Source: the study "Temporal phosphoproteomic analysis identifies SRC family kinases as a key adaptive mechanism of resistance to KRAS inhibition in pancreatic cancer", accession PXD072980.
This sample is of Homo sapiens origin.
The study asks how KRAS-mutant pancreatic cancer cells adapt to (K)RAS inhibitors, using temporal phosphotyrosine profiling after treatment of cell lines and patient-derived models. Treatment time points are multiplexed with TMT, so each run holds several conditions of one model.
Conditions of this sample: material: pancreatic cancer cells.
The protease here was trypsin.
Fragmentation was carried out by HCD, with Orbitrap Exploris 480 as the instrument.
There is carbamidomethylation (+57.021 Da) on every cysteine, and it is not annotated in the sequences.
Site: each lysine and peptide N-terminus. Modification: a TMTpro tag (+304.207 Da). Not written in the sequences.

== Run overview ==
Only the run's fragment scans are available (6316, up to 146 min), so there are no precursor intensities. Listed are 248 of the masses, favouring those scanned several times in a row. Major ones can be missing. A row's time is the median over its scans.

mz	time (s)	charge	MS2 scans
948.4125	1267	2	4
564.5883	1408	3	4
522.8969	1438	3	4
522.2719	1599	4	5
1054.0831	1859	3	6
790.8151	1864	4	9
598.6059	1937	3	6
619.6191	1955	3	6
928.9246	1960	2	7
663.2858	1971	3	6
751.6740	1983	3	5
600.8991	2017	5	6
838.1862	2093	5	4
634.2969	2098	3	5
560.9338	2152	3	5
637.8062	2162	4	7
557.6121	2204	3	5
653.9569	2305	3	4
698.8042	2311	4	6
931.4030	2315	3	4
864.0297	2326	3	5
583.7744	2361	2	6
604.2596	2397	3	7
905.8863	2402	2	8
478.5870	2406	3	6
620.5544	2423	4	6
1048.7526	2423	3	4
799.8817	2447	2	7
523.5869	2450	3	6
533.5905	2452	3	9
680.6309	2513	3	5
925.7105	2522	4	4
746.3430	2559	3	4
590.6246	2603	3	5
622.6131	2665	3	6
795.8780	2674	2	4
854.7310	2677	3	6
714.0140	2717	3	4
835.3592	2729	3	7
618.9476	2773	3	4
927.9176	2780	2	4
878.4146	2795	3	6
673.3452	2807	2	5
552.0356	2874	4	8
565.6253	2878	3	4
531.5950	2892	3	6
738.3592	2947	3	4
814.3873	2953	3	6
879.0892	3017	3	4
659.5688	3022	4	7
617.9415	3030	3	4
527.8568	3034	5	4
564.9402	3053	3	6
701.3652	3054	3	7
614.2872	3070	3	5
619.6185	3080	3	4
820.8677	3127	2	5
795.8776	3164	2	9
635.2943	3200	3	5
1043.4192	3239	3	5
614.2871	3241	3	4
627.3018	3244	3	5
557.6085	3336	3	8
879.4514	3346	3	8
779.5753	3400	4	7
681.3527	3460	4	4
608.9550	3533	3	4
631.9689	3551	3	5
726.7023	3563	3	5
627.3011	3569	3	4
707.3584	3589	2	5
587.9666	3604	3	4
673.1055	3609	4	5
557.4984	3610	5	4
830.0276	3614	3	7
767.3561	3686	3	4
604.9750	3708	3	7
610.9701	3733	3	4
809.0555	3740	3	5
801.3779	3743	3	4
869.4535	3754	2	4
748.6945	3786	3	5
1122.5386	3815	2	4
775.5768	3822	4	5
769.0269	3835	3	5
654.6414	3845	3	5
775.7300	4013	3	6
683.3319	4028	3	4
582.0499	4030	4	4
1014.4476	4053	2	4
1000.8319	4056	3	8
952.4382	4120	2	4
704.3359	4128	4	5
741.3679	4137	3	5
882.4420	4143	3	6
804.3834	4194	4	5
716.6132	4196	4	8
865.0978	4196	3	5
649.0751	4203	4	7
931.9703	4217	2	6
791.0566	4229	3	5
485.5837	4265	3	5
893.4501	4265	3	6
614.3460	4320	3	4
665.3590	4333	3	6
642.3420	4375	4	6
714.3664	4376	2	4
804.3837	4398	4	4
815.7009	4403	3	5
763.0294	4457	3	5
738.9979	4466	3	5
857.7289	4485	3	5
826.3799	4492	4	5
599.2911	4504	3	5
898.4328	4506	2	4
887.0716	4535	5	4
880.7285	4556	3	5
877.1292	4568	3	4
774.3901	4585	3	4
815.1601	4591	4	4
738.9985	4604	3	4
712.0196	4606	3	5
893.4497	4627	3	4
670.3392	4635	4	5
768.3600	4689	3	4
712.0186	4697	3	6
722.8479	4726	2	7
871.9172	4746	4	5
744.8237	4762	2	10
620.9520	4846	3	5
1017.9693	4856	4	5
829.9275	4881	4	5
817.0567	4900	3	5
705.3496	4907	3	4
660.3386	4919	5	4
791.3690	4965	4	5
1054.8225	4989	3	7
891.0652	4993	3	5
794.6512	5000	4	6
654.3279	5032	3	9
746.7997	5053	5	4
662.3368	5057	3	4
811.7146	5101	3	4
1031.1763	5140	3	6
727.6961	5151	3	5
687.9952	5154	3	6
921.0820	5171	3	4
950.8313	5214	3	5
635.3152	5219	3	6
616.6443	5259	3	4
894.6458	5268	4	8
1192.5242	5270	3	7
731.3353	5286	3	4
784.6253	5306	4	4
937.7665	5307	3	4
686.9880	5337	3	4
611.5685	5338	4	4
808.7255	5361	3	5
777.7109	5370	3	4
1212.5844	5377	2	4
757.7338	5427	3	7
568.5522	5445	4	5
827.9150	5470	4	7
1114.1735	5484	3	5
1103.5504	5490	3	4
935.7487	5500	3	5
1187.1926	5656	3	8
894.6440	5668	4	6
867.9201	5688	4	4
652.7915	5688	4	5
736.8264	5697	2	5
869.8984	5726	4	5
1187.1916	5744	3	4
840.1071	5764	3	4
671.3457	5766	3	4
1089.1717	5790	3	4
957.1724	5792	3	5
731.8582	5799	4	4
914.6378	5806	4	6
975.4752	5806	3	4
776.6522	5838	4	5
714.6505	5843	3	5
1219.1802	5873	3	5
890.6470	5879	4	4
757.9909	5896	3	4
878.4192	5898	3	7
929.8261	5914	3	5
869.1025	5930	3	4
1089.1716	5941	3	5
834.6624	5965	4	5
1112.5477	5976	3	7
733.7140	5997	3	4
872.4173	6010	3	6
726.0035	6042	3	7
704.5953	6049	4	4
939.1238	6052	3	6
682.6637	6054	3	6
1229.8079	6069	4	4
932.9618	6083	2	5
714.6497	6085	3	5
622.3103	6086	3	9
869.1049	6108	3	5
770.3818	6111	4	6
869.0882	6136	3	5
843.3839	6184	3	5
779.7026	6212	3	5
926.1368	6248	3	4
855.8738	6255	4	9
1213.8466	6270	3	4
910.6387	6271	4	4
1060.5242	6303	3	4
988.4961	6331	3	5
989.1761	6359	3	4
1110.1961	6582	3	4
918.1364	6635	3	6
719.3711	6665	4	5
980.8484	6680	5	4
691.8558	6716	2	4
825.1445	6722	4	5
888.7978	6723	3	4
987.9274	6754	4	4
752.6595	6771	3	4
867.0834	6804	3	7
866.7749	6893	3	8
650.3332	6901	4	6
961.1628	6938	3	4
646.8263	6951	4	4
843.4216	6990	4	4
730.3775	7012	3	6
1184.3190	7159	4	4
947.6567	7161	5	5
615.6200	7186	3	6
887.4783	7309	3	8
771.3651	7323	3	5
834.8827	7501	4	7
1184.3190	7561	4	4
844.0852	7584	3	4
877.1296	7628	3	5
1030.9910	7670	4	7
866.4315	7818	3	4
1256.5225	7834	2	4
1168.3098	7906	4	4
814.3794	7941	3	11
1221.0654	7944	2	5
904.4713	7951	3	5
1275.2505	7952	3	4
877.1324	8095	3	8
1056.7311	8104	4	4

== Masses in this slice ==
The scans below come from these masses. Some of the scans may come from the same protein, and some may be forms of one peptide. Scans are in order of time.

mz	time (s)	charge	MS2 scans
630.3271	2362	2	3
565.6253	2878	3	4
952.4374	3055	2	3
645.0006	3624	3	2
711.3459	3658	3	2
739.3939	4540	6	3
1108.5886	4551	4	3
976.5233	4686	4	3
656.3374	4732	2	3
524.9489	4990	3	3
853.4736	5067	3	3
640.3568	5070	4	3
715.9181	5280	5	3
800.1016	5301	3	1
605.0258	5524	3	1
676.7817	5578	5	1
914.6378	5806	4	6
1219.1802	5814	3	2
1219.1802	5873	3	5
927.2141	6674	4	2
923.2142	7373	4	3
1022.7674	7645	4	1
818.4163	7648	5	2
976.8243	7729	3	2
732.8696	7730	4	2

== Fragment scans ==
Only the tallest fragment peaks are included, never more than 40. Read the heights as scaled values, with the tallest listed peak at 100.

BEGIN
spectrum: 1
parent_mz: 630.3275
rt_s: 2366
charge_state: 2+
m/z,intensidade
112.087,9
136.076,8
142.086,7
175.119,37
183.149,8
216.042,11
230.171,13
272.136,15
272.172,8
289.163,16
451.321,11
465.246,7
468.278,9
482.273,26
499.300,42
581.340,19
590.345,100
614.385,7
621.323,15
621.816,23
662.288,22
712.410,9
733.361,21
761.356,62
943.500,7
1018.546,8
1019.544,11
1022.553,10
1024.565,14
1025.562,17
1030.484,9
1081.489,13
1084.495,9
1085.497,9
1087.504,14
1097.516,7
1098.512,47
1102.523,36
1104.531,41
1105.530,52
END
Hits:
1. Y(ph)NVPLNR	0.99
Ions assigned: 761.36 b3, 499.30 y4, 175.12 y1, 482.27 y4-NH3, 621.82 p-NH3(2+), 662.29 b2, 733.36 a3, 581.34 p-H3PO4(2+), 289.16 y2, 272.14 y2-NH3, 621.32 p-H2O(2+), 216.04 Y(ph) immonium, 712.41 y6, 112.09 R-NH3 immonium, 136.08 Y immonium

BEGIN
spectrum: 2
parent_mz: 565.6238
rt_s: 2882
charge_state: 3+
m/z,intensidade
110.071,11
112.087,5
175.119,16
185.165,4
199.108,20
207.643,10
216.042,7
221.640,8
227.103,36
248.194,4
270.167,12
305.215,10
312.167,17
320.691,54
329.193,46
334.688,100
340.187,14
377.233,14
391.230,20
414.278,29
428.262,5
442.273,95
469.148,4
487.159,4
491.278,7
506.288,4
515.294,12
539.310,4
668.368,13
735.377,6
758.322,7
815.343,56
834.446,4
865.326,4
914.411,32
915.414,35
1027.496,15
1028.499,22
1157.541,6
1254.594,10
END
Hits:
1. HPEIVGY(ph)SVPGR	0.99
Ions assigned: 334.69 b3(2+), 442.27 b1, 815.34 y7, 329.19 y3, 227.10 int. PE, 915.41 y8 isotope, 914.41 y8, 414.28 a1, 391.23 b4(2+), 199.11 int. PE-CO, 312.17 y3-NH3, 175.12 y1, 1027.50 y9, 340.19 int. PEI, 668.37 b3, 270.17 b2(2+), 515.29 y5, 110.07 H immonium, 305.22 whole tag, 221.64 b1(2+), 758.32 y6, 216.04 Y(ph) immonium, 112.09 R-NH3 immonium, 428.26 y4, 487.16 int. VGY(ph)S

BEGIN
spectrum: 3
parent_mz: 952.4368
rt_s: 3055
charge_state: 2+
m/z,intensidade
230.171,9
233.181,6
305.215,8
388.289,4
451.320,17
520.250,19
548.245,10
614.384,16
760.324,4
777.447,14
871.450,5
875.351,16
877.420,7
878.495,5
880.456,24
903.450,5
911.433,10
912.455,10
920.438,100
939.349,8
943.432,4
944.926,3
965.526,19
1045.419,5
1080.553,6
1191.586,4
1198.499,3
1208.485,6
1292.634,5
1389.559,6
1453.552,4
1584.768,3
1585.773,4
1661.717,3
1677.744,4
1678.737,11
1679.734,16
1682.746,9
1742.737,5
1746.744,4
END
Hits:
1. Y(ph)M(ox)EDSTYYK	0.99
Ions assigned: 920.44 p-CH4SO(2+), 520.25 a1, 965.53 y5, 451.32 y1, 614.38 y2, 875.35 b4-CH4SO, 777.45 y3, 548.25 b1, 939.35 b4, 305.22 whole tag, 1080.55 y6, 1389.56 b8-CH4SO, 1292.63 y8-CH4SO, 903.45 p-H3PO4(2+), 878.50 y4, 943.43 p-H2O(2+), 1191.59 y7-H2O, 760.32 b3-CH4SO, 1453.55 b8

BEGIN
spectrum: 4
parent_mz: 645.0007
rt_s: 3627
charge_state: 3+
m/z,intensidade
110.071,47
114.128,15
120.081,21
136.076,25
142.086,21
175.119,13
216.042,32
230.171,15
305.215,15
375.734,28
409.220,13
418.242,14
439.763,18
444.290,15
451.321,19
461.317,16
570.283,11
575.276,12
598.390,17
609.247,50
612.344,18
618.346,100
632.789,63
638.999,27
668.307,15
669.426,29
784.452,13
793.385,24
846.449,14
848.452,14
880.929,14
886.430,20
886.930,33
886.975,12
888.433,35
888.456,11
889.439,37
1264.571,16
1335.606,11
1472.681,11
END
Hits:
1. RPGYGAY(ph)DAFK	0.80
2. RPGY(ph)GAYDAFK	0.20
Ions assigned under the best match: 632.79 b8(2+), 216.04 Y(ph) immonium, 669.43 y3, 639.00 p-H2O(3+), 136.08 Y immonium, 120.08 F immonium, 451.32 y1, 612.34 p-H3PO4(3+), 598.39 y2, 1264.57 b8, 461.32 b1, 305.22 whole tag, 668.31 b9(2+), 418.24 b5(2+), 784.45 y4, 575.28 b7(2+), 1472.68 y10, 1335.61 b9

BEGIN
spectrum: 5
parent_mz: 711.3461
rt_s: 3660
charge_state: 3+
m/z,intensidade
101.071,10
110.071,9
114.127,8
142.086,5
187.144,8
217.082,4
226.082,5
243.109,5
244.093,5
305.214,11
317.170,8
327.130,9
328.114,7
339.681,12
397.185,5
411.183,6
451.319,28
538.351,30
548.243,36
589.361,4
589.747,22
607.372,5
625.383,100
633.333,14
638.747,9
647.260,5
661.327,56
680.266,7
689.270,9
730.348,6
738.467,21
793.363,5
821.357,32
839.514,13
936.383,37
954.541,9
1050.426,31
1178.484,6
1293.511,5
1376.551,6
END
Hits:
1. Y(ph)ICDNQDTISSK	0.99
Ions assigned: 625.38 y3, 661.33 b2, 936.38 b4, 548.24 b1, 821.36 b3, 1050.43 b5, 538.35 y2, 451.32 y1, 738.47 y4, 633.33 a2, 839.51 y5, 305.21 whole tag, 101.07 Q immonium, 954.54 y6, 1376.55 b8-H2O, 1178.48 b6, 243.11 int. NQ, 1293.51 b7, 244.09 int. QD, 793.36 a3, 607.37 y3-H2O, 217.08 int. DT

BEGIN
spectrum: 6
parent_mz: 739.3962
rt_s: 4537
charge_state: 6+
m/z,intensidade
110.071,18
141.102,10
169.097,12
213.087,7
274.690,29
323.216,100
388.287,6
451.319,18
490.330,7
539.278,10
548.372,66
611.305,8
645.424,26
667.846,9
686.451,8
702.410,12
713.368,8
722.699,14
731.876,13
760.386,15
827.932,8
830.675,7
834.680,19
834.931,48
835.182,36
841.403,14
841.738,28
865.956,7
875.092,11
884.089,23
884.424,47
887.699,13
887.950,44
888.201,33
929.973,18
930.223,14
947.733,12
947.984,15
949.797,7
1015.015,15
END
Hits:
1. GSIDREDGSLQGPIGNQHIY(ph)QPVGKPDPAAPPK	0.90
Ions assigned: 323.22 y3(2+), 548.37 y2, 884.42 b21(3+) isotope, 274.69 y2(2+), 841.74 b20(3+) isotope, 645.42 y3, 884.09 b21(3+), 451.32 y1, 110.07 H immonium, 1015.02 b17(2+), 760.39 b12(2+), 722.70 b18(3+), 841.40 b20(3+), 731.88 b11(2+), 169.10 int. PA, 702.41 int. GKPD, 539.28 b7(2+), 141.10 int. PA-CO, 667.85 b10(2+), 611.31 b9(2+), 686.45 int. PVGK, 213.09 int. PD, 490.33 int. GK

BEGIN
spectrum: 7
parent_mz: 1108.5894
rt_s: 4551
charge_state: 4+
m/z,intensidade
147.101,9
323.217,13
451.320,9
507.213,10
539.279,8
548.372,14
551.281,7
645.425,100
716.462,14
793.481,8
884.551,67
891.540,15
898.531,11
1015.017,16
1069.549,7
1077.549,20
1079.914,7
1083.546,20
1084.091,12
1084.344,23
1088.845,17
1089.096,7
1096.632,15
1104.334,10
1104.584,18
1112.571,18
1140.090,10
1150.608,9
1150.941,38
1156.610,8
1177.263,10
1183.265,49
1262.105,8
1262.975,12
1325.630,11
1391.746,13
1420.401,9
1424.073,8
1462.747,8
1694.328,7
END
The same neutral mass as scan 6, in a different charge state and at about the same time. The peaks in common include that scan's b7(2+), b17(2+), y1, y2, y3 and y3(2+).
Hits:
1. GSIDREDGSLQGPIGNQHIY(ph)QPVGKPDPAAPPK	0.90
Ions assigned: 645.43 y3, 884.55 y6, 1183.27 b27(3+), 1084.34 p-H3PO4(4+) isotope, 1077.55 b7, 1083.55 b18(2+), 1112.57 b25(3+), 1104.58 p-NH3(4+) isotope, 1015.02 b17(2+), 1096.63 y8, 891.54 y12(2+), 716.46 y4, 548.37 y2, 323.22 y3(2+), 1262.98 b30(3+), 1084.09 p-H3PO4(4+), 898.53 int. PVGKPD, 1325.63 b21(2+), 1104.33 p-NH3(4+), 1140.09 b19(2+), 451.32 y1, 1462.75 b11, 793.48 y10(2+), 539.28 b7(2+)

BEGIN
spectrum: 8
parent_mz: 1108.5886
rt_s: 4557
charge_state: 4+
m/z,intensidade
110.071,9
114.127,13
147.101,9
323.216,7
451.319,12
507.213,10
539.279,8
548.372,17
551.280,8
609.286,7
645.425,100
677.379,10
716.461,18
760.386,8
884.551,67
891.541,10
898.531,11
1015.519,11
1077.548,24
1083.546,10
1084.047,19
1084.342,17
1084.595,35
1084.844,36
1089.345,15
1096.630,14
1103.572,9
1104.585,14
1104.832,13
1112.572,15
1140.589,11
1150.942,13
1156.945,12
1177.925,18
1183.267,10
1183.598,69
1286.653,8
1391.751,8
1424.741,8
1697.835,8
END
Same precursor as scan 7 and at about the same time. Shared peaks include scan 7's y1, y2, y3, y3(2+), y4, y6, y8 and y12(2+).
Hits:
1. GSIDREDGSLQGPIGNQHIY(ph)QPVGKPDPAAPPK	0.90
Ions assigned: 645.43 y3, 884.55 y6, 1077.55 b7, 1084.05 b18(2+) isotope, 716.46 y4, 548.37 y2, 1112.57 b25(3+), 1096.63 y8, 451.32 y1, 898.53 int. PVGKPD, 1183.27 b27(3+), 677.38 b4, 1083.55 b18(2+), 891.54 y12(2+), 110.07 H immonium, 539.28 b7(2+), 760.39 b12(2+), 323.22 y3(2+)

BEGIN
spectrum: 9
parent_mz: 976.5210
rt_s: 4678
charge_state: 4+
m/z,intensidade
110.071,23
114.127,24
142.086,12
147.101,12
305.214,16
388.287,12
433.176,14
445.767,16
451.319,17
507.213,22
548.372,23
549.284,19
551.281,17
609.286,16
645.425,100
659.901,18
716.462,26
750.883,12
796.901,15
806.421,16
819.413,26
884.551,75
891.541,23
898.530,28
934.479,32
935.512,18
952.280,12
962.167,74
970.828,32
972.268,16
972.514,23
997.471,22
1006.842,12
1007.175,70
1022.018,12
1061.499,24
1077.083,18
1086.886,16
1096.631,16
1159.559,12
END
Against scan 8, the neutral mass is about 528.27 Da lighter. Shared peaks include scan 8's y1, y2, y3, y4, y6, y8 and y12(2+). Moved by the same mass, divided by the ion's charge: that scan's b7 to 549.28 (b2 here), b18(2+) to 819.41 (b13(2+) here), b27(3+) to 1007.18 (b22(3+) here).
Hits:
1. EDGSLQGPIGNQHIY(ph)QPVGKPDPAAPPK	0.99
Ions assigned: 645.43 y3, 884.55 y6, 1007.18 b22(3+), 934.48 b6, 898.53 int. PVGKPD, 819.41 b13(2+), 716.46 y4, 1061.50 b16(2+), 548.37 y2, 110.07 H immonium, 891.54 y12(2+), 972.51 p-NH3(4+) isotope, 997.47 b15(2+), 549.28 b2, 1077.08 y14(2+), 451.32 y1, 806.42 b5, 1096.63 y8, 305.21 whole tag, 972.27 p-NH3(4+), 1086.89 b25(3+), 1159.56 b18(2+)

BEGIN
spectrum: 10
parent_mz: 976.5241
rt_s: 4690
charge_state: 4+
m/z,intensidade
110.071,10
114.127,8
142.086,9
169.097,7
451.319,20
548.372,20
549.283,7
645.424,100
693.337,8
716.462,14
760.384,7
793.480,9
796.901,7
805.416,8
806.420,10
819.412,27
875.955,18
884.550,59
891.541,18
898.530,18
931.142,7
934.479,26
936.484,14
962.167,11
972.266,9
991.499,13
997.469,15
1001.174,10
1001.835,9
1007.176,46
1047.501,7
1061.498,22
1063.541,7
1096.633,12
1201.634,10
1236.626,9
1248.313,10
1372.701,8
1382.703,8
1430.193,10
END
The same precursor as scan 9 and at about the same time. The peaks in common include scan 9's b22(3+), y1, y2, y3, y4, y6, y8 and y12(2+).
Hits:
1. EDGSLQGPIGNQHIY(ph)QPVGKPDPAAPPK	0.99
Ions assigned: 645.42 y3, 884.55 y6, 1007.18 b22(3+), 819.41 b13(2+), 934.48 b6, 1061.50 b16(2+), 451.32 y1, 548.37 y2, 875.96 b14(2+), 898.53 int. PVGKPD, 891.54 y12(2+), 997.47 b15(2+), 716.46 y4, 936.48 b20(3+), 991.50 b7, 1096.63 y8, 806.42 b5, 110.07 H immonium, 1201.63 b9, 793.48 y10(2+), 972.27 p-NH3(4+), 693.34 b4, 1372.70 b11, 549.28 b2, 169.10 int. PA

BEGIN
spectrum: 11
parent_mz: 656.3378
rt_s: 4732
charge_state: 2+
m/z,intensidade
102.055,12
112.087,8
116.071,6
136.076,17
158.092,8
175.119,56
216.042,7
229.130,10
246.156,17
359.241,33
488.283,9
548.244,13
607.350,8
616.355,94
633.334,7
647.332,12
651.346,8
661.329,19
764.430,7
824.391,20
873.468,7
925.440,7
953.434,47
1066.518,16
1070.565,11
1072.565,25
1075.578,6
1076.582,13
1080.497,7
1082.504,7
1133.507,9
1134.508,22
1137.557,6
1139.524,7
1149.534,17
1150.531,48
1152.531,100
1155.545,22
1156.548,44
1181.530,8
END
Hits:
1. Y(ph)LYEIAR	0.99
Ions assigned: 175.12 y1, 953.43 b4, 359.24 y3, 824.39 b3, 661.33 b2, 136.08 Y immonium, 246.16 y2, 1066.52 b5, 548.24 b1, 647.33 p-H2O(2+), 102.06 E immonium, 229.13 y2-NH3, 488.28 y4, 607.35 p-H3PO4(2+), 158.09 y1-NH3, 112.09 R-NH3 immonium, 651.35 y5, 216.04 Y(ph) immonium, 764.43 y6, 925.44 a4, 633.33 a2, 1137.56 b6

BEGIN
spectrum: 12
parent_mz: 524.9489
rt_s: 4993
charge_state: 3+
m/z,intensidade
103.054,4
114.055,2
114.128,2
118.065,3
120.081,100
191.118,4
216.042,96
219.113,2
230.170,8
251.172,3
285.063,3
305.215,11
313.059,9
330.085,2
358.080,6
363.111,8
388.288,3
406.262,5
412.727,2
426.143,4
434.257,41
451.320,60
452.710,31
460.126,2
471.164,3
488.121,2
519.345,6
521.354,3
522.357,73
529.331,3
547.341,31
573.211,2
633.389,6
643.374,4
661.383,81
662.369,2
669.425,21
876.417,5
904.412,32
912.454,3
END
Hits:
1. ELNY(ph)FAK	0.99
Ions assigned: 120.08 F immonium, 216.04 Y(ph) immonium, 661.38 b3, 522.36 y2, 451.32 y1, 434.26 b1, 904.41 b4, 547.34 b2, 669.43 y3, 305.22 whole tag, 633.39 a3, 358.08 int. NY(ph), 519.35 a2, 876.42 a4, 406.26 a1, 191.12 int. FA-CO, 643.37 b3-H2O, 529.33 b2-H2O, 471.16 int. LNY(ph), 912.45 y4, 330.09 int. NY(ph)-CO, 219.11 int. FA

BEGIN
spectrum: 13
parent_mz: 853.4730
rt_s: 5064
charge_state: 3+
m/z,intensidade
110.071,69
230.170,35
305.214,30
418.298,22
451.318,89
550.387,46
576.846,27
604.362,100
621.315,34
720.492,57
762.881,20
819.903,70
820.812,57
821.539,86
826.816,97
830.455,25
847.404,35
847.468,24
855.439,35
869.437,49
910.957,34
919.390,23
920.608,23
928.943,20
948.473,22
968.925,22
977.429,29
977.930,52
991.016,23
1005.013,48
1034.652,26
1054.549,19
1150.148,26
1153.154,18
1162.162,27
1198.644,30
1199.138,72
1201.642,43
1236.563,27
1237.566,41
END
Hits:
1. SNDKVY(ph)ENVTGLVK	0.99
Ions assigned: 451.32 y1, 821.54 y5, 819.90 b8(2+), 720.49 y4, 820.81 p-H3PO4(3+), 869.44 b9(2+), 1005.01 b12(2+), 550.39 y2, 910.96 b10-H2O(2+), 621.32 b3, 305.21 whole tag, 576.85 b5(2+), 1034.65 y7, 847.47 p-H2O(3+), 920.61 y6, 948.47 b11(2+), 762.88 b7(2+), 1054.55 b13(2+)

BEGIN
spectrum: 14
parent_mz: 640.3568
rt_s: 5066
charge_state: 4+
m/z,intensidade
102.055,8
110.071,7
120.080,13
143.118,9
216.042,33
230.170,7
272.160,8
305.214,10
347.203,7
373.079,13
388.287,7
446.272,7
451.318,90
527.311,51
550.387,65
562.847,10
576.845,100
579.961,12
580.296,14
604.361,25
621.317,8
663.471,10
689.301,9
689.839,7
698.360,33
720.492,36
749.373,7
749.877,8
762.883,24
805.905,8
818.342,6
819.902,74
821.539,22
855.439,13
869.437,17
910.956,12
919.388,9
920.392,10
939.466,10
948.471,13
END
The same neutral mass as scan 13, at another charge and at about the same time. The peaks in common include that scan's b7(2+), b8(2+), b9(2+), b11(2+), y1, y2, y4 and y5.
Hits:
1. SNDKVY(ph)ENVTGLVK	0.99
Ions assigned: 576.85 b5(2+), 451.32 y1, 819.90 b8(2+), 550.39 y2, 527.31 b4(2+), 720.49 y4, 698.36 b6(2+), 216.04 Y(ph) immonium, 762.88 b7(2+), 821.54 y5, 869.44 b9(2+), 373.08 int. Y(ph)E, 948.47 b11(2+), 910.96 b10-H2O(2+), 939.47 b11-H2O(2+), 663.47 y3, 305.21 whole tag, 272.16 int. TGL, 102.06 E immonium, 621.32 b3

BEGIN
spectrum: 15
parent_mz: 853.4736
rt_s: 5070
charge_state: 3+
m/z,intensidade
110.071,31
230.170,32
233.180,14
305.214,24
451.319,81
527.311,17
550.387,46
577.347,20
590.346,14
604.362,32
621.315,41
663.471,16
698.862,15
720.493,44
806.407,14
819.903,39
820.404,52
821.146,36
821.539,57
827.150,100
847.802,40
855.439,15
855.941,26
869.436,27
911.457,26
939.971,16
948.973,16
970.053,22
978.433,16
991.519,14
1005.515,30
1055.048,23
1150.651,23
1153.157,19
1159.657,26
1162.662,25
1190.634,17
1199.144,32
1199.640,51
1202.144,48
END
The same neutral mass as scan 14, in a different charge state and at about the same time. Shared peaks include scan 14's b4(2+), b8(2+), b9(2+), y1, y2, y3, y4 and y5.
Hits:
1. SNDKVY(ph)ENVTGLVK	0.99
Ions assigned: 451.32 y1, 821.54 y5, 820.40 b8(2+) isotope, 550.39 y2, 720.49 y4, 621.32 b3, 847.80 p-NH3(3+), 819.90 b8(2+), 869.44 b9(2+), 305.21 whole tag, 527.31 b4(2+), 663.47 y3

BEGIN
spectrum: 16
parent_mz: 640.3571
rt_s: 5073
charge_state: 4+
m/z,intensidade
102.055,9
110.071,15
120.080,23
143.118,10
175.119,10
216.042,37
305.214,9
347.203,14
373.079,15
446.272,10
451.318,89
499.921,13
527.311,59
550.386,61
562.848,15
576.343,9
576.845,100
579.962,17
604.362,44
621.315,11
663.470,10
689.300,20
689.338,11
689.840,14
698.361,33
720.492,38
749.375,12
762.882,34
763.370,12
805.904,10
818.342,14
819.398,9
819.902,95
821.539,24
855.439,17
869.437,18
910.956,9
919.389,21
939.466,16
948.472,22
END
Same neutral mass as scan 15, at another charge and at about the same time. Shared peaks include that scan's b4(2+), b8(2+), b9(2+), y1, y2, y3, y4 and y5.
Hits:
1. SNDKVY(ph)ENVTGLVK	0.99
Ions assigned: 576.85 b5(2+), 819.90 b8(2+), 451.32 y1, 550.39 y2, 527.31 b4(2+), 720.49 y4, 216.04 Y(ph) immonium, 762.88 b7(2+), 698.36 b6(2+), 821.54 y5, 948.47 b11(2+), 869.44 b9(2+), 939.47 b11-H2O(2+), 373.08 int. Y(ph)E, 689.84 b6-NH3(2+), 621.32 b3, 663.47 y3, 102.06 E immonium, 305.21 whole tag, 910.96 b10-H2O(2+)

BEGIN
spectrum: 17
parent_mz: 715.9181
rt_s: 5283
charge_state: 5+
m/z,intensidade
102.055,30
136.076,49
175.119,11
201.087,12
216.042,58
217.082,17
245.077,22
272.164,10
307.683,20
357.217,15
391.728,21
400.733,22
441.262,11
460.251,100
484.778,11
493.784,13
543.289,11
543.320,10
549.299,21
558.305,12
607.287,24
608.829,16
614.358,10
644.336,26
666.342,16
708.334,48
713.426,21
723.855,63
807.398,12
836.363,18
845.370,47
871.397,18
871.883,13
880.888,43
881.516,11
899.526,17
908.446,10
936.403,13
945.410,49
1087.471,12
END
Hits:
1. THAVSVSETDDY(ph)AEIIDEEDTYTM(ox)PSTR	0.99
Ions assigned: 460.25 y4, 723.86 b11(2+), 216.04 Y(ph) immonium, 136.08 Y immonium, 945.41 b14(2+), 708.33 y6, 845.37 b12(2+), 880.89 b13(2+), 102.06 E immonium, 644.34 y6-CH4SO, 607.29 y5, 400.73 b5(2+), 245.08 int. DE, 713.43 b4, 391.73 b5-H2O(2+), 549.30 b8-H2O(2+), 307.68 b3(2+), 836.36 b12-H2O(2+), 871.40 y7, 899.53 b6, 217.08 int. SE, 666.34 b10(2+), 608.83 b9(2+), 357.22 b4(2+), 936.40 b14-H2O(2+), 871.88 b13-H2O(2+), 493.78 b7(2+), 807.40 y7-CH4SO, 558.31 b8(2+), 201.09 int. AE, 1087.47 y9, 441.26 b6-H2O(2+), 484.78 b7-H2O(2+), 881.52 b6-H2O, 175.12 y1, 543.29 y5-CH4SO, 908.45 y8-CH4SO, 272.16 b2(2+), 614.36 b3, 543.32 b2

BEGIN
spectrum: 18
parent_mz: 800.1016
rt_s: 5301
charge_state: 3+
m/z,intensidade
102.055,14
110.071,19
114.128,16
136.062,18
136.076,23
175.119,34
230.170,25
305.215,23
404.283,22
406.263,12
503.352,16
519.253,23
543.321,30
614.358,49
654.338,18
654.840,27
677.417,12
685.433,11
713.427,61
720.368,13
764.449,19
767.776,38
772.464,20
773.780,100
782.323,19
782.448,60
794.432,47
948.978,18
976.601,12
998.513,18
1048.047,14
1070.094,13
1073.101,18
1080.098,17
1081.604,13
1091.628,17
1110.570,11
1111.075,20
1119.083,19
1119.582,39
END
Hits:
1. VVSSSIVDKY(ph)IGESAR	0.99
Ions assigned: 794.43 p-NH3(3+), 175.12 y1, 654.84 y8(2+) isotope, 136.08 Y immonium, 519.25 y5, 305.22 whole tag, 404.28 b1, 764.45 b5, 654.34 y8(2+), 1091.63 b8, 503.35 b2, 102.06 E immonium, 677.42 b4, 976.60 b7

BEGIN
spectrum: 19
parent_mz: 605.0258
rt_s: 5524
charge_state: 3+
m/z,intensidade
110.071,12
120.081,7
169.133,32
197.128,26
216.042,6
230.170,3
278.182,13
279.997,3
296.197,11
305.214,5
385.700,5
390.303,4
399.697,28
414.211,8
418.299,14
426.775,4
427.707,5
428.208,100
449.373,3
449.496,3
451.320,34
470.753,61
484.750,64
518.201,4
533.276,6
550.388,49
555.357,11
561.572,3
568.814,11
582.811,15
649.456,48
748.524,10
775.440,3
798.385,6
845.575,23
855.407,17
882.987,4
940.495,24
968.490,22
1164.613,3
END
Hits:
1. LHY(ph)GLPVVVK	0.99
Ions assigned: 428.21 b4(2+), 484.75 b5(2+), 550.39 y2, 649.46 y3, 451.32 y1, 169.13 int. PV-CO, 399.70 b3(2+), 197.13 int. PV, 940.50 a5, 845.58 y5, 968.49 b5, 855.41 b4, 582.81 b7(2+), 418.30 b1, 278.18 b2(2+), 110.07 H immonium, 296.20 int. PVV, 555.36 b2, 748.52 y4, 216.04 Y(ph) immonium, 533.28 b6(2+), 798.39 b3, 305.21 whole tag, 390.30 a1, 1164.61 b7

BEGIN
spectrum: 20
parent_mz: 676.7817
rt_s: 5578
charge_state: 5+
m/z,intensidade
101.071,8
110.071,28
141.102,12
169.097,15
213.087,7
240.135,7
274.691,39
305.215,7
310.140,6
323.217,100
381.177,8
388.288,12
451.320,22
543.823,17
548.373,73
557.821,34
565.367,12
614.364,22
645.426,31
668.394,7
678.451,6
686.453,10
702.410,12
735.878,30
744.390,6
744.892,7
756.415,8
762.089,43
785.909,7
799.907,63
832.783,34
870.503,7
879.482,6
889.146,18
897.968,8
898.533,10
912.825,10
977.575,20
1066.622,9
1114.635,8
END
Hits:
1. FLIGNQHIY(ph)QPVGKPDPAAPPK	0.99
Ions assigned: 323.22 y3(2+), 548.37 y2, 799.91 b10(2+), 762.09 b14(3+), 274.69 y2(2+), 557.82 b7(2+), 832.78 b16(3+), 645.43 y3, 735.88 b9(2+), 110.07 H immonium, 451.32 y1, 614.36 b8(2+), 977.58 b6, 169.10 int. PA, 565.37 b2, 141.10 int. PA-CO, 702.41 int. GKPD, 898.53 int. PVGKPD, 686.45 int. PVGK, 101.07 Q immonium, 381.18 int. PDPA, 897.97 b12(2+), 1114.64 b7, 213.09 int. PD, 305.22 whole tag, 240.14 int. PAA, 310.14 int. PDP, 678.45 b3

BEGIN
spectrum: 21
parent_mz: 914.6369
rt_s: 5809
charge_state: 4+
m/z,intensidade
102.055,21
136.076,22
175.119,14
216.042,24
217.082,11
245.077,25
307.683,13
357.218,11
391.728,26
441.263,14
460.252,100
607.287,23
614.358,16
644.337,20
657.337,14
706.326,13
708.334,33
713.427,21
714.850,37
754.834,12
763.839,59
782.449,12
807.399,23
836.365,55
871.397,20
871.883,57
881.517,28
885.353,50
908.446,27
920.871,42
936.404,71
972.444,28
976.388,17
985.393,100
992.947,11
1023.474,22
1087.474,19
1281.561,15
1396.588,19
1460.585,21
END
Against scan 17, this peptide measures about 79.96 Da heavier. Shared peaks include that scan's b4, b4(2+), y1, y4, y5, y6, y7 and y9. Shifted by that mass, divided by the ion's charge: scan 17's b10(2+) to 706.33, b11(2+) to 763.84, b12(2+) to 885.35, b13(2+) to 920.87, b14(2+) to 985.39.
Hits:
1. THAVS(ph)VSETDDY(ph)AEIIDEEDTYTM(ox)PSTR	0.95
Ions assigned: 985.39 b14(2+), 460.25 y4, 936.40 b14-H3PO4(2+), 763.84 b11(2+), 871.88 b13-H3PO4(2+), 836.37 b12-H3PO4(2+), 885.35 b12(2+), 920.87 b13(2+), 714.85 b11-H3PO4(2+), 708.33 y6, 881.52 b6-H3PO4, 972.44 y8, 908.45 y8-CH4SO, 391.73 b5-H3PO4(2+), 245.08 int. DE, 216.04 Y(ph) immonium, 607.29 y5, 807.40 y7-CH4SO, 1023.47 y9-CH4SO, 136.08 Y immonium, 102.06 E immonium, 713.43 b4, 1460.59 y12, 871.40 y7, 644.34 y6-CH4SO, 1087.47 y9, 1396.59 y12-CH4SO, 976.39 b14-H2O(2+), 614.36 b3, 1281.56 y11-CH4SO, 441.26 b6-H3PO4(2+), 657.34 b10-H3PO4(2+), 175.12 y1, 307.68 b3(2+), 706.33 b10(2+), 782.45 b5-H3PO4, 754.83 b11-H2O(2+), 357.22 b4(2+), 217.08 int. SE, 992.95 b15-H3PO4(2+)

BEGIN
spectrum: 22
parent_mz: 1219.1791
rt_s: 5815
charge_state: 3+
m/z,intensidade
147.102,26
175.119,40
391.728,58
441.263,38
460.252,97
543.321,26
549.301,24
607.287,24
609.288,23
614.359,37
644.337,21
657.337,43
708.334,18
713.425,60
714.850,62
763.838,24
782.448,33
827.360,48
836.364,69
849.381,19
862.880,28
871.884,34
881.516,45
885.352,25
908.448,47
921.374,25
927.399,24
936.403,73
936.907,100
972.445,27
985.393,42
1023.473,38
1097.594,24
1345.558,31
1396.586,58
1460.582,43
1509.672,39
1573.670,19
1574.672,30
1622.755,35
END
The same neutral mass as scan 21, at another charge and at about the same time. Shared peaks include that scan's b12(2+), b14(2+), y1, y4, y5, y6, y8 and y12.
Hits:
1. THAVS(ph)VSETDDY(ph)AEIIDEEDTYTM(ox)PSTR	0.98
Ions assigned: 936.91 b14-H3PO4(2+) isotope, 460.25 y4, 936.40 b14-H3PO4(2+), 836.36 b12-H3PO4(2+), 714.85 b11-H3PO4(2+), 713.43 b4, 391.73 b5-H3PO4(2+), 1396.59 y12-CH4SO, 908.45 y8-CH4SO, 881.52 b6-H3PO4, 1460.58 y12, 657.34 b10-H3PO4(2+), 985.39 b14(2+), 175.12 y1, 1509.67 y13-CH4SO, 441.26 b6-H3PO4(2+), 1023.47 y9-CH4SO, 614.36 b3, 1622.76 y14-CH4SO, 871.88 b13-H3PO4(2+), 782.45 b5-H3PO4, 1345.56 y11, 1574.67 y13 isotope, 972.45 y8, 543.32 b2, 885.35 b12(2+), 607.29 y5, 763.84 b11(2+), 549.30 b8-H3PO4(2+), 1097.59 b8-H3PO4, 644.34 y6-CH4SO, 1573.67 y13, 708.33 y6

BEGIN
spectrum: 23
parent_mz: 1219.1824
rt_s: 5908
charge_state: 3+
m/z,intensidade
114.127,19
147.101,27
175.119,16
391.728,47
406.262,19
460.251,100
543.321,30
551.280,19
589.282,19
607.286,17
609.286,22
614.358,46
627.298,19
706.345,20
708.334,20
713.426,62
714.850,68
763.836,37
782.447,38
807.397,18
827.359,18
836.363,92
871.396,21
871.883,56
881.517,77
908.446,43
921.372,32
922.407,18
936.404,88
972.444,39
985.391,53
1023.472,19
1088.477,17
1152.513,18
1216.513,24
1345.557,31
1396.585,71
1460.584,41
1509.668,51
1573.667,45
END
The same neutral mass as scan 21, at another charge, but 2 min later. Shared peaks include scan 21's b14(2+), y1, y4, y5, y6, y7, y8 and y12.
Hits:
1. THAVS(ph)VSETDDY(ph)AEIIDEEDTYTM(ox)PSTR	0.90
2. THAVSVS(ph)ETDDY(ph)AEIIDEEDTYTM(ox)PSTR	0.05
Ions assigned under the best match: 460.25 y4, 836.36 b12-H3PO4(2+), 936.40 b14-H3PO4(2+), 881.52 b6-H3PO4, 1396.59 y12-CH4SO, 714.85 b11-H3PO4(2+), 713.43 b4, 871.88 b13-H3PO4(2+), 985.39 b14(2+), 1509.67 y13-CH4SO, 391.73 b5-H3PO4(2+), 614.36 b3, 1573.67 y13, 908.45 y8-CH4SO, 1460.58 y12, 972.44 y8, 782.45 b5-H3PO4, 763.84 b11(2+), 1345.56 y11, 543.32 b2, 1216.51 y10, 871.40 y7, 708.33 y6, 406.26 b1, 589.28 y5-H2O, 1023.47 y9-CH4SO, 1152.51 y10-CH4SO, 807.40 y7-CH4SO, 607.29 y5, 175.12 y1

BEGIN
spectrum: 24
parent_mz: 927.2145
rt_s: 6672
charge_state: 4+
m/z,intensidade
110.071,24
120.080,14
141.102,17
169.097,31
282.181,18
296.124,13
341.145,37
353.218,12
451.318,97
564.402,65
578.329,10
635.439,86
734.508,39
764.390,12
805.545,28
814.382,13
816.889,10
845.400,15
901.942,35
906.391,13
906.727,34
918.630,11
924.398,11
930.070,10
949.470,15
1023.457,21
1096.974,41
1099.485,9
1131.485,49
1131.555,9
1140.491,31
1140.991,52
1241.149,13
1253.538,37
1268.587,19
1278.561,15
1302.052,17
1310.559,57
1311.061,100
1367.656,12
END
Hits:
1. CIGEGQFGDVHQGIY(ph)M(ox)SPENPALAVAIK	0.99
Ions assigned: 1311.06 b20(2+) isotope, 451.32 y1, 635.44 y3, 564.40 y2, 1310.56 b20(2+), 1140.99 b17(2+) isotope, 1131.49 b17-H2O(2+), 1096.97 b16(2+), 734.51 y4, 341.15 int. PEN, 1253.54 b19(2+), 901.94 b14(2+), 1140.49 b17(2+), 169.10 int. PA, 805.55 y5, 110.07 H immonium, 1023.46 b15(2+), 1268.59 b9, 282.18 int. PAL, 1302.05 b20-NH3(2+), 141.10 int. PA-CO, 845.40 b13(2+), 949.47 b6, 120.08 F immonium, 1367.66 b10, 353.22 int. PALA, 764.39 b4, 918.63 y6, 816.89 b12(2+), 578.33 b2

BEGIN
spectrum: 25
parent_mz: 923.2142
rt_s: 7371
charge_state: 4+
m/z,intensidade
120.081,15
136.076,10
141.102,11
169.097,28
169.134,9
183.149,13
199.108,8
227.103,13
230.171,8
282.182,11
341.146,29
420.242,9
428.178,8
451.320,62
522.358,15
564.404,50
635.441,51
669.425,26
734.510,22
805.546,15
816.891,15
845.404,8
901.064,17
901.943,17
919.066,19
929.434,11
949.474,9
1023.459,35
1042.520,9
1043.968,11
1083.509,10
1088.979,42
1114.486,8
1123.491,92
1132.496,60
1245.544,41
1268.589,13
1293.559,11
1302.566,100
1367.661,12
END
Compared with scan 24, the neutral mass is about 16.00 Da lighter. Recurring here: scan 24's b13(2+), b14(2+), b15(2+), y1, y2, y3, y4 and y5. Moved by the same mass, divided by the ion's charge: that scan's b16(2+) to 1088.98, b17(2+) to 1132.50, b19(2+) to 1245.54, b20(2+) to 1302.57.
Hits:
1. CIGEGQFGDVHQGIY(ph)MSPENPALAVAIK	0.99
Ions assigned: 1302.57 b20(2+), 1123.49 b17-H2O(2+), 451.32 y1, 1132.50 b17(2+), 635.44 y3, 564.40 y2, 1088.98 b16(2+), 1245.54 b19(2+), 1023.46 b15(2+), 341.15 int. PEN, 169.10 int. PA, 734.51 y4, 901.94 b14(2+), 805.55 y5, 816.89 b12(2+), 120.08 F immonium, 227.10 int. PE, 1268.59 b9, 1367.66 b10, 141.10 int. PA-CO, 1293.56 b20-H2O(2+), 282.18 int. PAL, 136.08 Y immonium, 949.47 b6, 845.40 b13(2+), 199.11 int. PE-CO, 428.18 int. SPEN

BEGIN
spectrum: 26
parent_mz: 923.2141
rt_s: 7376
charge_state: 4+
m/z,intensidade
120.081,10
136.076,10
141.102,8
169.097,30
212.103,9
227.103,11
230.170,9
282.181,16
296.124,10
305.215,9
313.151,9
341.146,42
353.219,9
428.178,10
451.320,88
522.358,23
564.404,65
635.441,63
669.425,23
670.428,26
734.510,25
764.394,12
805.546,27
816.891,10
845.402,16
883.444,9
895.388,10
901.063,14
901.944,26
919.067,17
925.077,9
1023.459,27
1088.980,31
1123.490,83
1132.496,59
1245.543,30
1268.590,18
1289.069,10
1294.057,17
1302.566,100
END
Same precursor as scan 25 and at about the same time. The peaks in common include scan 25's b17(2+), b19(2+), b20(2+), y1, y2, y3, y4 and y5.
Hits:
1. CIGEGQFGDVHQGIY(ph)MSPENPALAVAIK	0.99
Ions assigned: 1302.57 b20(2+), 451.32 y1, 1123.49 b17-H2O(2+), 564.40 y2, 635.44 y3, 1132.50 b17(2+), 341.15 int. PEN, 1088.98 b16(2+), 169.10 int. PA, 1245.54 b19(2+), 805.55 y5, 1023.46 b15(2+), 901.94 b14(2+), 734.51 y4, 1268.59 b9, 1294.06 b20-NH3(2+), 282.18 int. PAL, 845.40 b13(2+), 764.39 b4, 227.10 int. PE, 136.08 Y immonium, 428.18 int. SPEN, 120.08 F immonium, 816.89 b12(2+), 212.10 int. NP, 305.22 whole tag, 353.22 int. PALA, 141.10 int. PA-CO

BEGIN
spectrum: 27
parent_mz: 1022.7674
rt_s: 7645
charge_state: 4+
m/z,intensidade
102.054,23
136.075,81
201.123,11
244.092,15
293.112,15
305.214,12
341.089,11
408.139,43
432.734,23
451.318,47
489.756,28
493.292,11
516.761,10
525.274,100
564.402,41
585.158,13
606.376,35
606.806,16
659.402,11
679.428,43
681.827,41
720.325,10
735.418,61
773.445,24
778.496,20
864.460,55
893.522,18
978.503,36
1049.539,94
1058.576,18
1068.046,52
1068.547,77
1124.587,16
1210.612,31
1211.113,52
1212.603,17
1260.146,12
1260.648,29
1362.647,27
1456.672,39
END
Hits:
1. STLEENAYEDIVGDLPKENPY(ph)EDVDLK	0.99
Ions assigned: 1049.54 b7, 136.08 Y immonium, 1068.55 y12(2+) isotope, 735.42 b4, 864.46 b5, 1068.05 y12(2+), 1211.11 y15(2+) isotope, 451.32 y1, 679.43 y3, 408.14 int. YED, 681.83 y8(2+), 564.40 y2, 1456.67 b10, 978.50 b6, 606.38 b3, 1210.61 y15(2+), 1260.65 y16(2+) isotope, 1362.65 y8, 773.45 int. PKEN, 102.05 E immonium, 778.50 y4, 893.52 y5, 1212.60 b8, 1124.59 y13(2+), 244.09 int. EN, 293.11 int. YE, 585.16 int. PY(ph)ED, 1260.15 y16(2+), 305.21 whole tag, 659.40 int. PKE, 341.09 int. PY(ph), 493.29 b2

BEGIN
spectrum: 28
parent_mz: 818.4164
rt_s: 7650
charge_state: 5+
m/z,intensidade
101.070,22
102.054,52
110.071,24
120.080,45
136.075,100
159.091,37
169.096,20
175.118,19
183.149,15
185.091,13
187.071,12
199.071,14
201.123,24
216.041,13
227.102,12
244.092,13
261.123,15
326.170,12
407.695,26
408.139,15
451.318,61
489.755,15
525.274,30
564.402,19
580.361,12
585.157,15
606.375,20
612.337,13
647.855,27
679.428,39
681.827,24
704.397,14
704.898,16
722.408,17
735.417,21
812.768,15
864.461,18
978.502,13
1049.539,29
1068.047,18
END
Same neutral mass as scan 27, at another charge and at about the same time. Shared peaks include that scan's b5, b6, b7, y1, y2, y3, y8(2+) and y12(2+).
Hits:
1. STLEENAYEDIVGDLPKENPY(ph)EDVDLK	0.90
Ions assigned: 136.08 Y immonium, 451.32 y1, 102.05 E immonium, 679.43 y3, 1049.54 b7, 681.83 y8(2+), 735.42 b4, 606.38 b3, 564.40 y2, 864.46 b5, 1068.05 y12(2+), 408.14 int. YED, 585.16 int. PY(ph)ED, 978.50 b6, 216.04 Y(ph) immonium, 326.17 int. DLP

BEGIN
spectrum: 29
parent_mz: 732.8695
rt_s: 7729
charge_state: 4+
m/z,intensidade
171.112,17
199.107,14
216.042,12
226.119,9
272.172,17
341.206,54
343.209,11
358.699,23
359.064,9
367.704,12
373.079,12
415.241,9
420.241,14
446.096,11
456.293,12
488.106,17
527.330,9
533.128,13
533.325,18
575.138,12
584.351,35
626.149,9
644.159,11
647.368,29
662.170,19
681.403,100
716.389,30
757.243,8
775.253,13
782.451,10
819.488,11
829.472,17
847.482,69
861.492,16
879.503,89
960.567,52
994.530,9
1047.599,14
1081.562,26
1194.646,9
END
Hits:
1. DLNSLISSDY(ph)ELLSDPTPGALAPR	0.85
2. DLNSLISS(ph)DYELLSDPTPGALAPR	0.15
Ions assigned under the best match: 681.40 y7, 879.50 y9, 847.48 b5, 341.21 y7(2+), 960.57 b6, 584.35 y6, 716.39 b4-H2O, 647.37 b3, 1081.56 y11, 533.33 b2, 488.11 int. DY(ph)E, 272.17 y2, 171.11 int. PT-CO, 829.47 b5-H2O, 861.49 y9-H2O, 199.11 int. PT, 420.24 b1, 1047.60 b7, 533.13 int. SSDY(ph), 373.08 int. Y(ph)E, 456.29 y4, 216.04 Y(ph) immonium, 575.14 int. SDY(ph)E, 343.21 y3, 446.10 int. SDY(ph), 819.49 a5, 782.45 y8, 359.06 int. DY(ph), 527.33 y5, 1194.65 y12, 994.53 y10, 226.12 int. PGA

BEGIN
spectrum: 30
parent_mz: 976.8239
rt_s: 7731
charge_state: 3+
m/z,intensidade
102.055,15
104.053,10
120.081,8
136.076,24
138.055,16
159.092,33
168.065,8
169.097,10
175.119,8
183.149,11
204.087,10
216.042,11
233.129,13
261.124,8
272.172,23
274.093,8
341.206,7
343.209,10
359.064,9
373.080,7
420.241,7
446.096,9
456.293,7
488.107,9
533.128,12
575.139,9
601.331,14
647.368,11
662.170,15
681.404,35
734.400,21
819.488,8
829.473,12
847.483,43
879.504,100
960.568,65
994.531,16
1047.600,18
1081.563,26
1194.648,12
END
Same neutral mass as scan 29, at another charge and at about the same time. Recurring here: scan 29's y3, y4, y7, y7(2+), y9, y10, y11 and y12.
Hits:
1. DLNSLISSDY(ph)ELLSDPTPGALAPR	0.90
2. DLNSLISS(ph)DYELLSDPTPGALAPR	0.05
Ions assigned under the best match: 879.50 y9, 960.57 b6, 847.48 b5, 681.40 y7, 1081.56 y11, 136.08 Y immonium, 272.17 y2, 734.40 b4, 1047.60 b7, 994.53 y10, 102.06 E immonium, 829.47 b5-H2O, 1194.65 y12, 533.13 int. SSDY(ph), 647.37 b3, 216.04 Y(ph) immonium, 343.21 y3, 169.10 int. AP, 446.10 int. SDY(ph), 488.11 int. DY(ph)E, 575.14 int. SDY(ph)E, 359.06 int. DY(ph), 175.12 y1, 819.49 a5, 420.24 b1, 341.21 y7(2+), 373.08 int. Y(ph)E, 456.29 y4

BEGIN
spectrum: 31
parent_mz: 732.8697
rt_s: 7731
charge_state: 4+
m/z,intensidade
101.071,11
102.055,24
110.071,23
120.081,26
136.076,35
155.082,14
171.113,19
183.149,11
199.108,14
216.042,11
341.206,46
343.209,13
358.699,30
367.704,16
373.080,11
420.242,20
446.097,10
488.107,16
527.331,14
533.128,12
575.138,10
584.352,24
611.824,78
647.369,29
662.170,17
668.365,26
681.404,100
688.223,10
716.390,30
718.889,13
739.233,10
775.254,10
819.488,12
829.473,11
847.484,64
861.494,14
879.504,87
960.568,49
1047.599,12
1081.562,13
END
Same neutral mass as scan 30, in a different charge state and at about the same time. The peaks in common include that scan's b5, b6, b7, y3, y7, y7(2+), y9 and y11.
Hits:
1. DLNSLISSDY(ph)ELLSDPTPGALAPR	0.95
Ions assigned: 681.40 y7, 879.50 y9, 847.48 b5, 960.57 b6, 341.21 y7(2+), 136.08 Y immonium, 716.39 b4-H2O, 647.37 b3, 584.35 y6, 102.06 E immonium, 420.24 b1, 171.11 int. PT-CO, 488.11 int. DY(ph)E, 199.11 int. PT, 155.08 int. PG, 861.49 y9-H2O, 527.33 y5, 1081.56 y11, 718.89 y14(2+), 343.21 y3, 819.49 a5, 533.13 int. SSDY(ph), 1047.60 b7, 373.08 int. Y(ph)E, 829.47 b5-H2O, 216.04 Y(ph) immonium, 575.14 int. SDY(ph)E, 446.10 int. SDY(ph)

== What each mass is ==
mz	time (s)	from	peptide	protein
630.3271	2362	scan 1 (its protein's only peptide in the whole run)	Y(ph)NVPLNR	LIMA1 (rests on one peptide)
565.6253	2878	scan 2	HPEIVGY(ph)SVPGR	DNMBP
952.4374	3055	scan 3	Y(ph)M(ox)EDSTYYK	PTK2
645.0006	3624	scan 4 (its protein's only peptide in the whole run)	RPGYGAY(ph)DAFK (site uncertain)	EIF2S1 (rests on one peptide)
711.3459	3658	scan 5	Y(ph)ICDNQDTISSK	ALB of Bos taurus, a contaminant
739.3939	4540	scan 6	GSIDREDGSLQGPIGNQHIY(ph)QPVGKPDPAAPPK	PTK2
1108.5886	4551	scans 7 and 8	GSIDREDGSLQGPIGNQHIY(ph)QPVGKPDPAAPPK	PTK2
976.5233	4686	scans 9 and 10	EDGSLQGPIGNQHIY(ph)QPVGKPDPAAPPK	PTK2
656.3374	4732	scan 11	Y(ph)LYEIAR	ALB of Bos taurus, a contaminant
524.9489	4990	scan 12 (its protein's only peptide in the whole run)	ELNY(ph)FAK	PGK1 (rests on one peptide)
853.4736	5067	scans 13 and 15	SNDKVY(ph)ENVTGLVK	PTK2
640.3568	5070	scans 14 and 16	SNDKVY(ph)ENVTGLVK	PTK2
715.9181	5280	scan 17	THAVSVSETDDY(ph)AEIIDEEDTYTM(ox)PSTR	PTK2
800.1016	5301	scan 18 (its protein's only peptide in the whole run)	VVSSSIVDKY(ph)IGESAR	PSMC6 (rests on one peptide)
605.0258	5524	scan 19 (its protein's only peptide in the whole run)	LHY(ph)GLPVVVK	CTNNB1 (rests on one peptide)
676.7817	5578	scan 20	FLIGNQHIY(ph)QPVGKPDPAAPPK	a variant or close relative of PTK2
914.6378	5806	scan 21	THAVS(ph)VSETDDY(ph)AEIIDEEDTYTM(ox)PSTR	PTK2
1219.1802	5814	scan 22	THAVS(ph)VSETDDY(ph)AEIIDEEDTYTM(ox)PSTR	PTK2
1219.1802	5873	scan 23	THAVS(ph)VSETDDY(ph)AEIIDEEDTYTM(ox)PSTR (site uncertain)	PTK2
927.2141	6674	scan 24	CIGEGQFGDVHQGIY(ph)M(ox)SPENPALAVAIK	PTK2
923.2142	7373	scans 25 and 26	CIGEGQFGDVHQGIY(ph)MSPENPALAVAIK	PTK2
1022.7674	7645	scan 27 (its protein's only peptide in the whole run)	STLEENAYEDIVGDLPKENPY(ph)EDVDLK	DENND2B (rests on one peptide)
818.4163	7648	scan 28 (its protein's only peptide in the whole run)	STLEENAYEDIVGDLPKENPY(ph)EDVDLK	DENND2B (rests on one peptide)
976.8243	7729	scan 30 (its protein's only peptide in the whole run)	DLNSLISSDY(ph)ELLSDPTPGALAPR (site uncertain)	JAK3 (rests on one peptide)
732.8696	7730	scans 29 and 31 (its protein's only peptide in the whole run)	DLNSLISSDY(ph)ELLSDPTPGALAPR	JAK3 (rests on one peptide)

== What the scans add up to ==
- Scans 3, 6, 7, 8, 9, 10, 13, 14, 15, 16, 17, 20, 21, 22, 23, 24, 25 and 26: 7 peptides of Focal adhesion kinase 1 (PTK2, Q05397) or of its close relatives.
- Scans 5 and 11: 2 peptides of Albumin (ALB, P02769, Bos taurus), a common contaminant. These scans cover residues 161-167 and 286-297 of its 607 residues.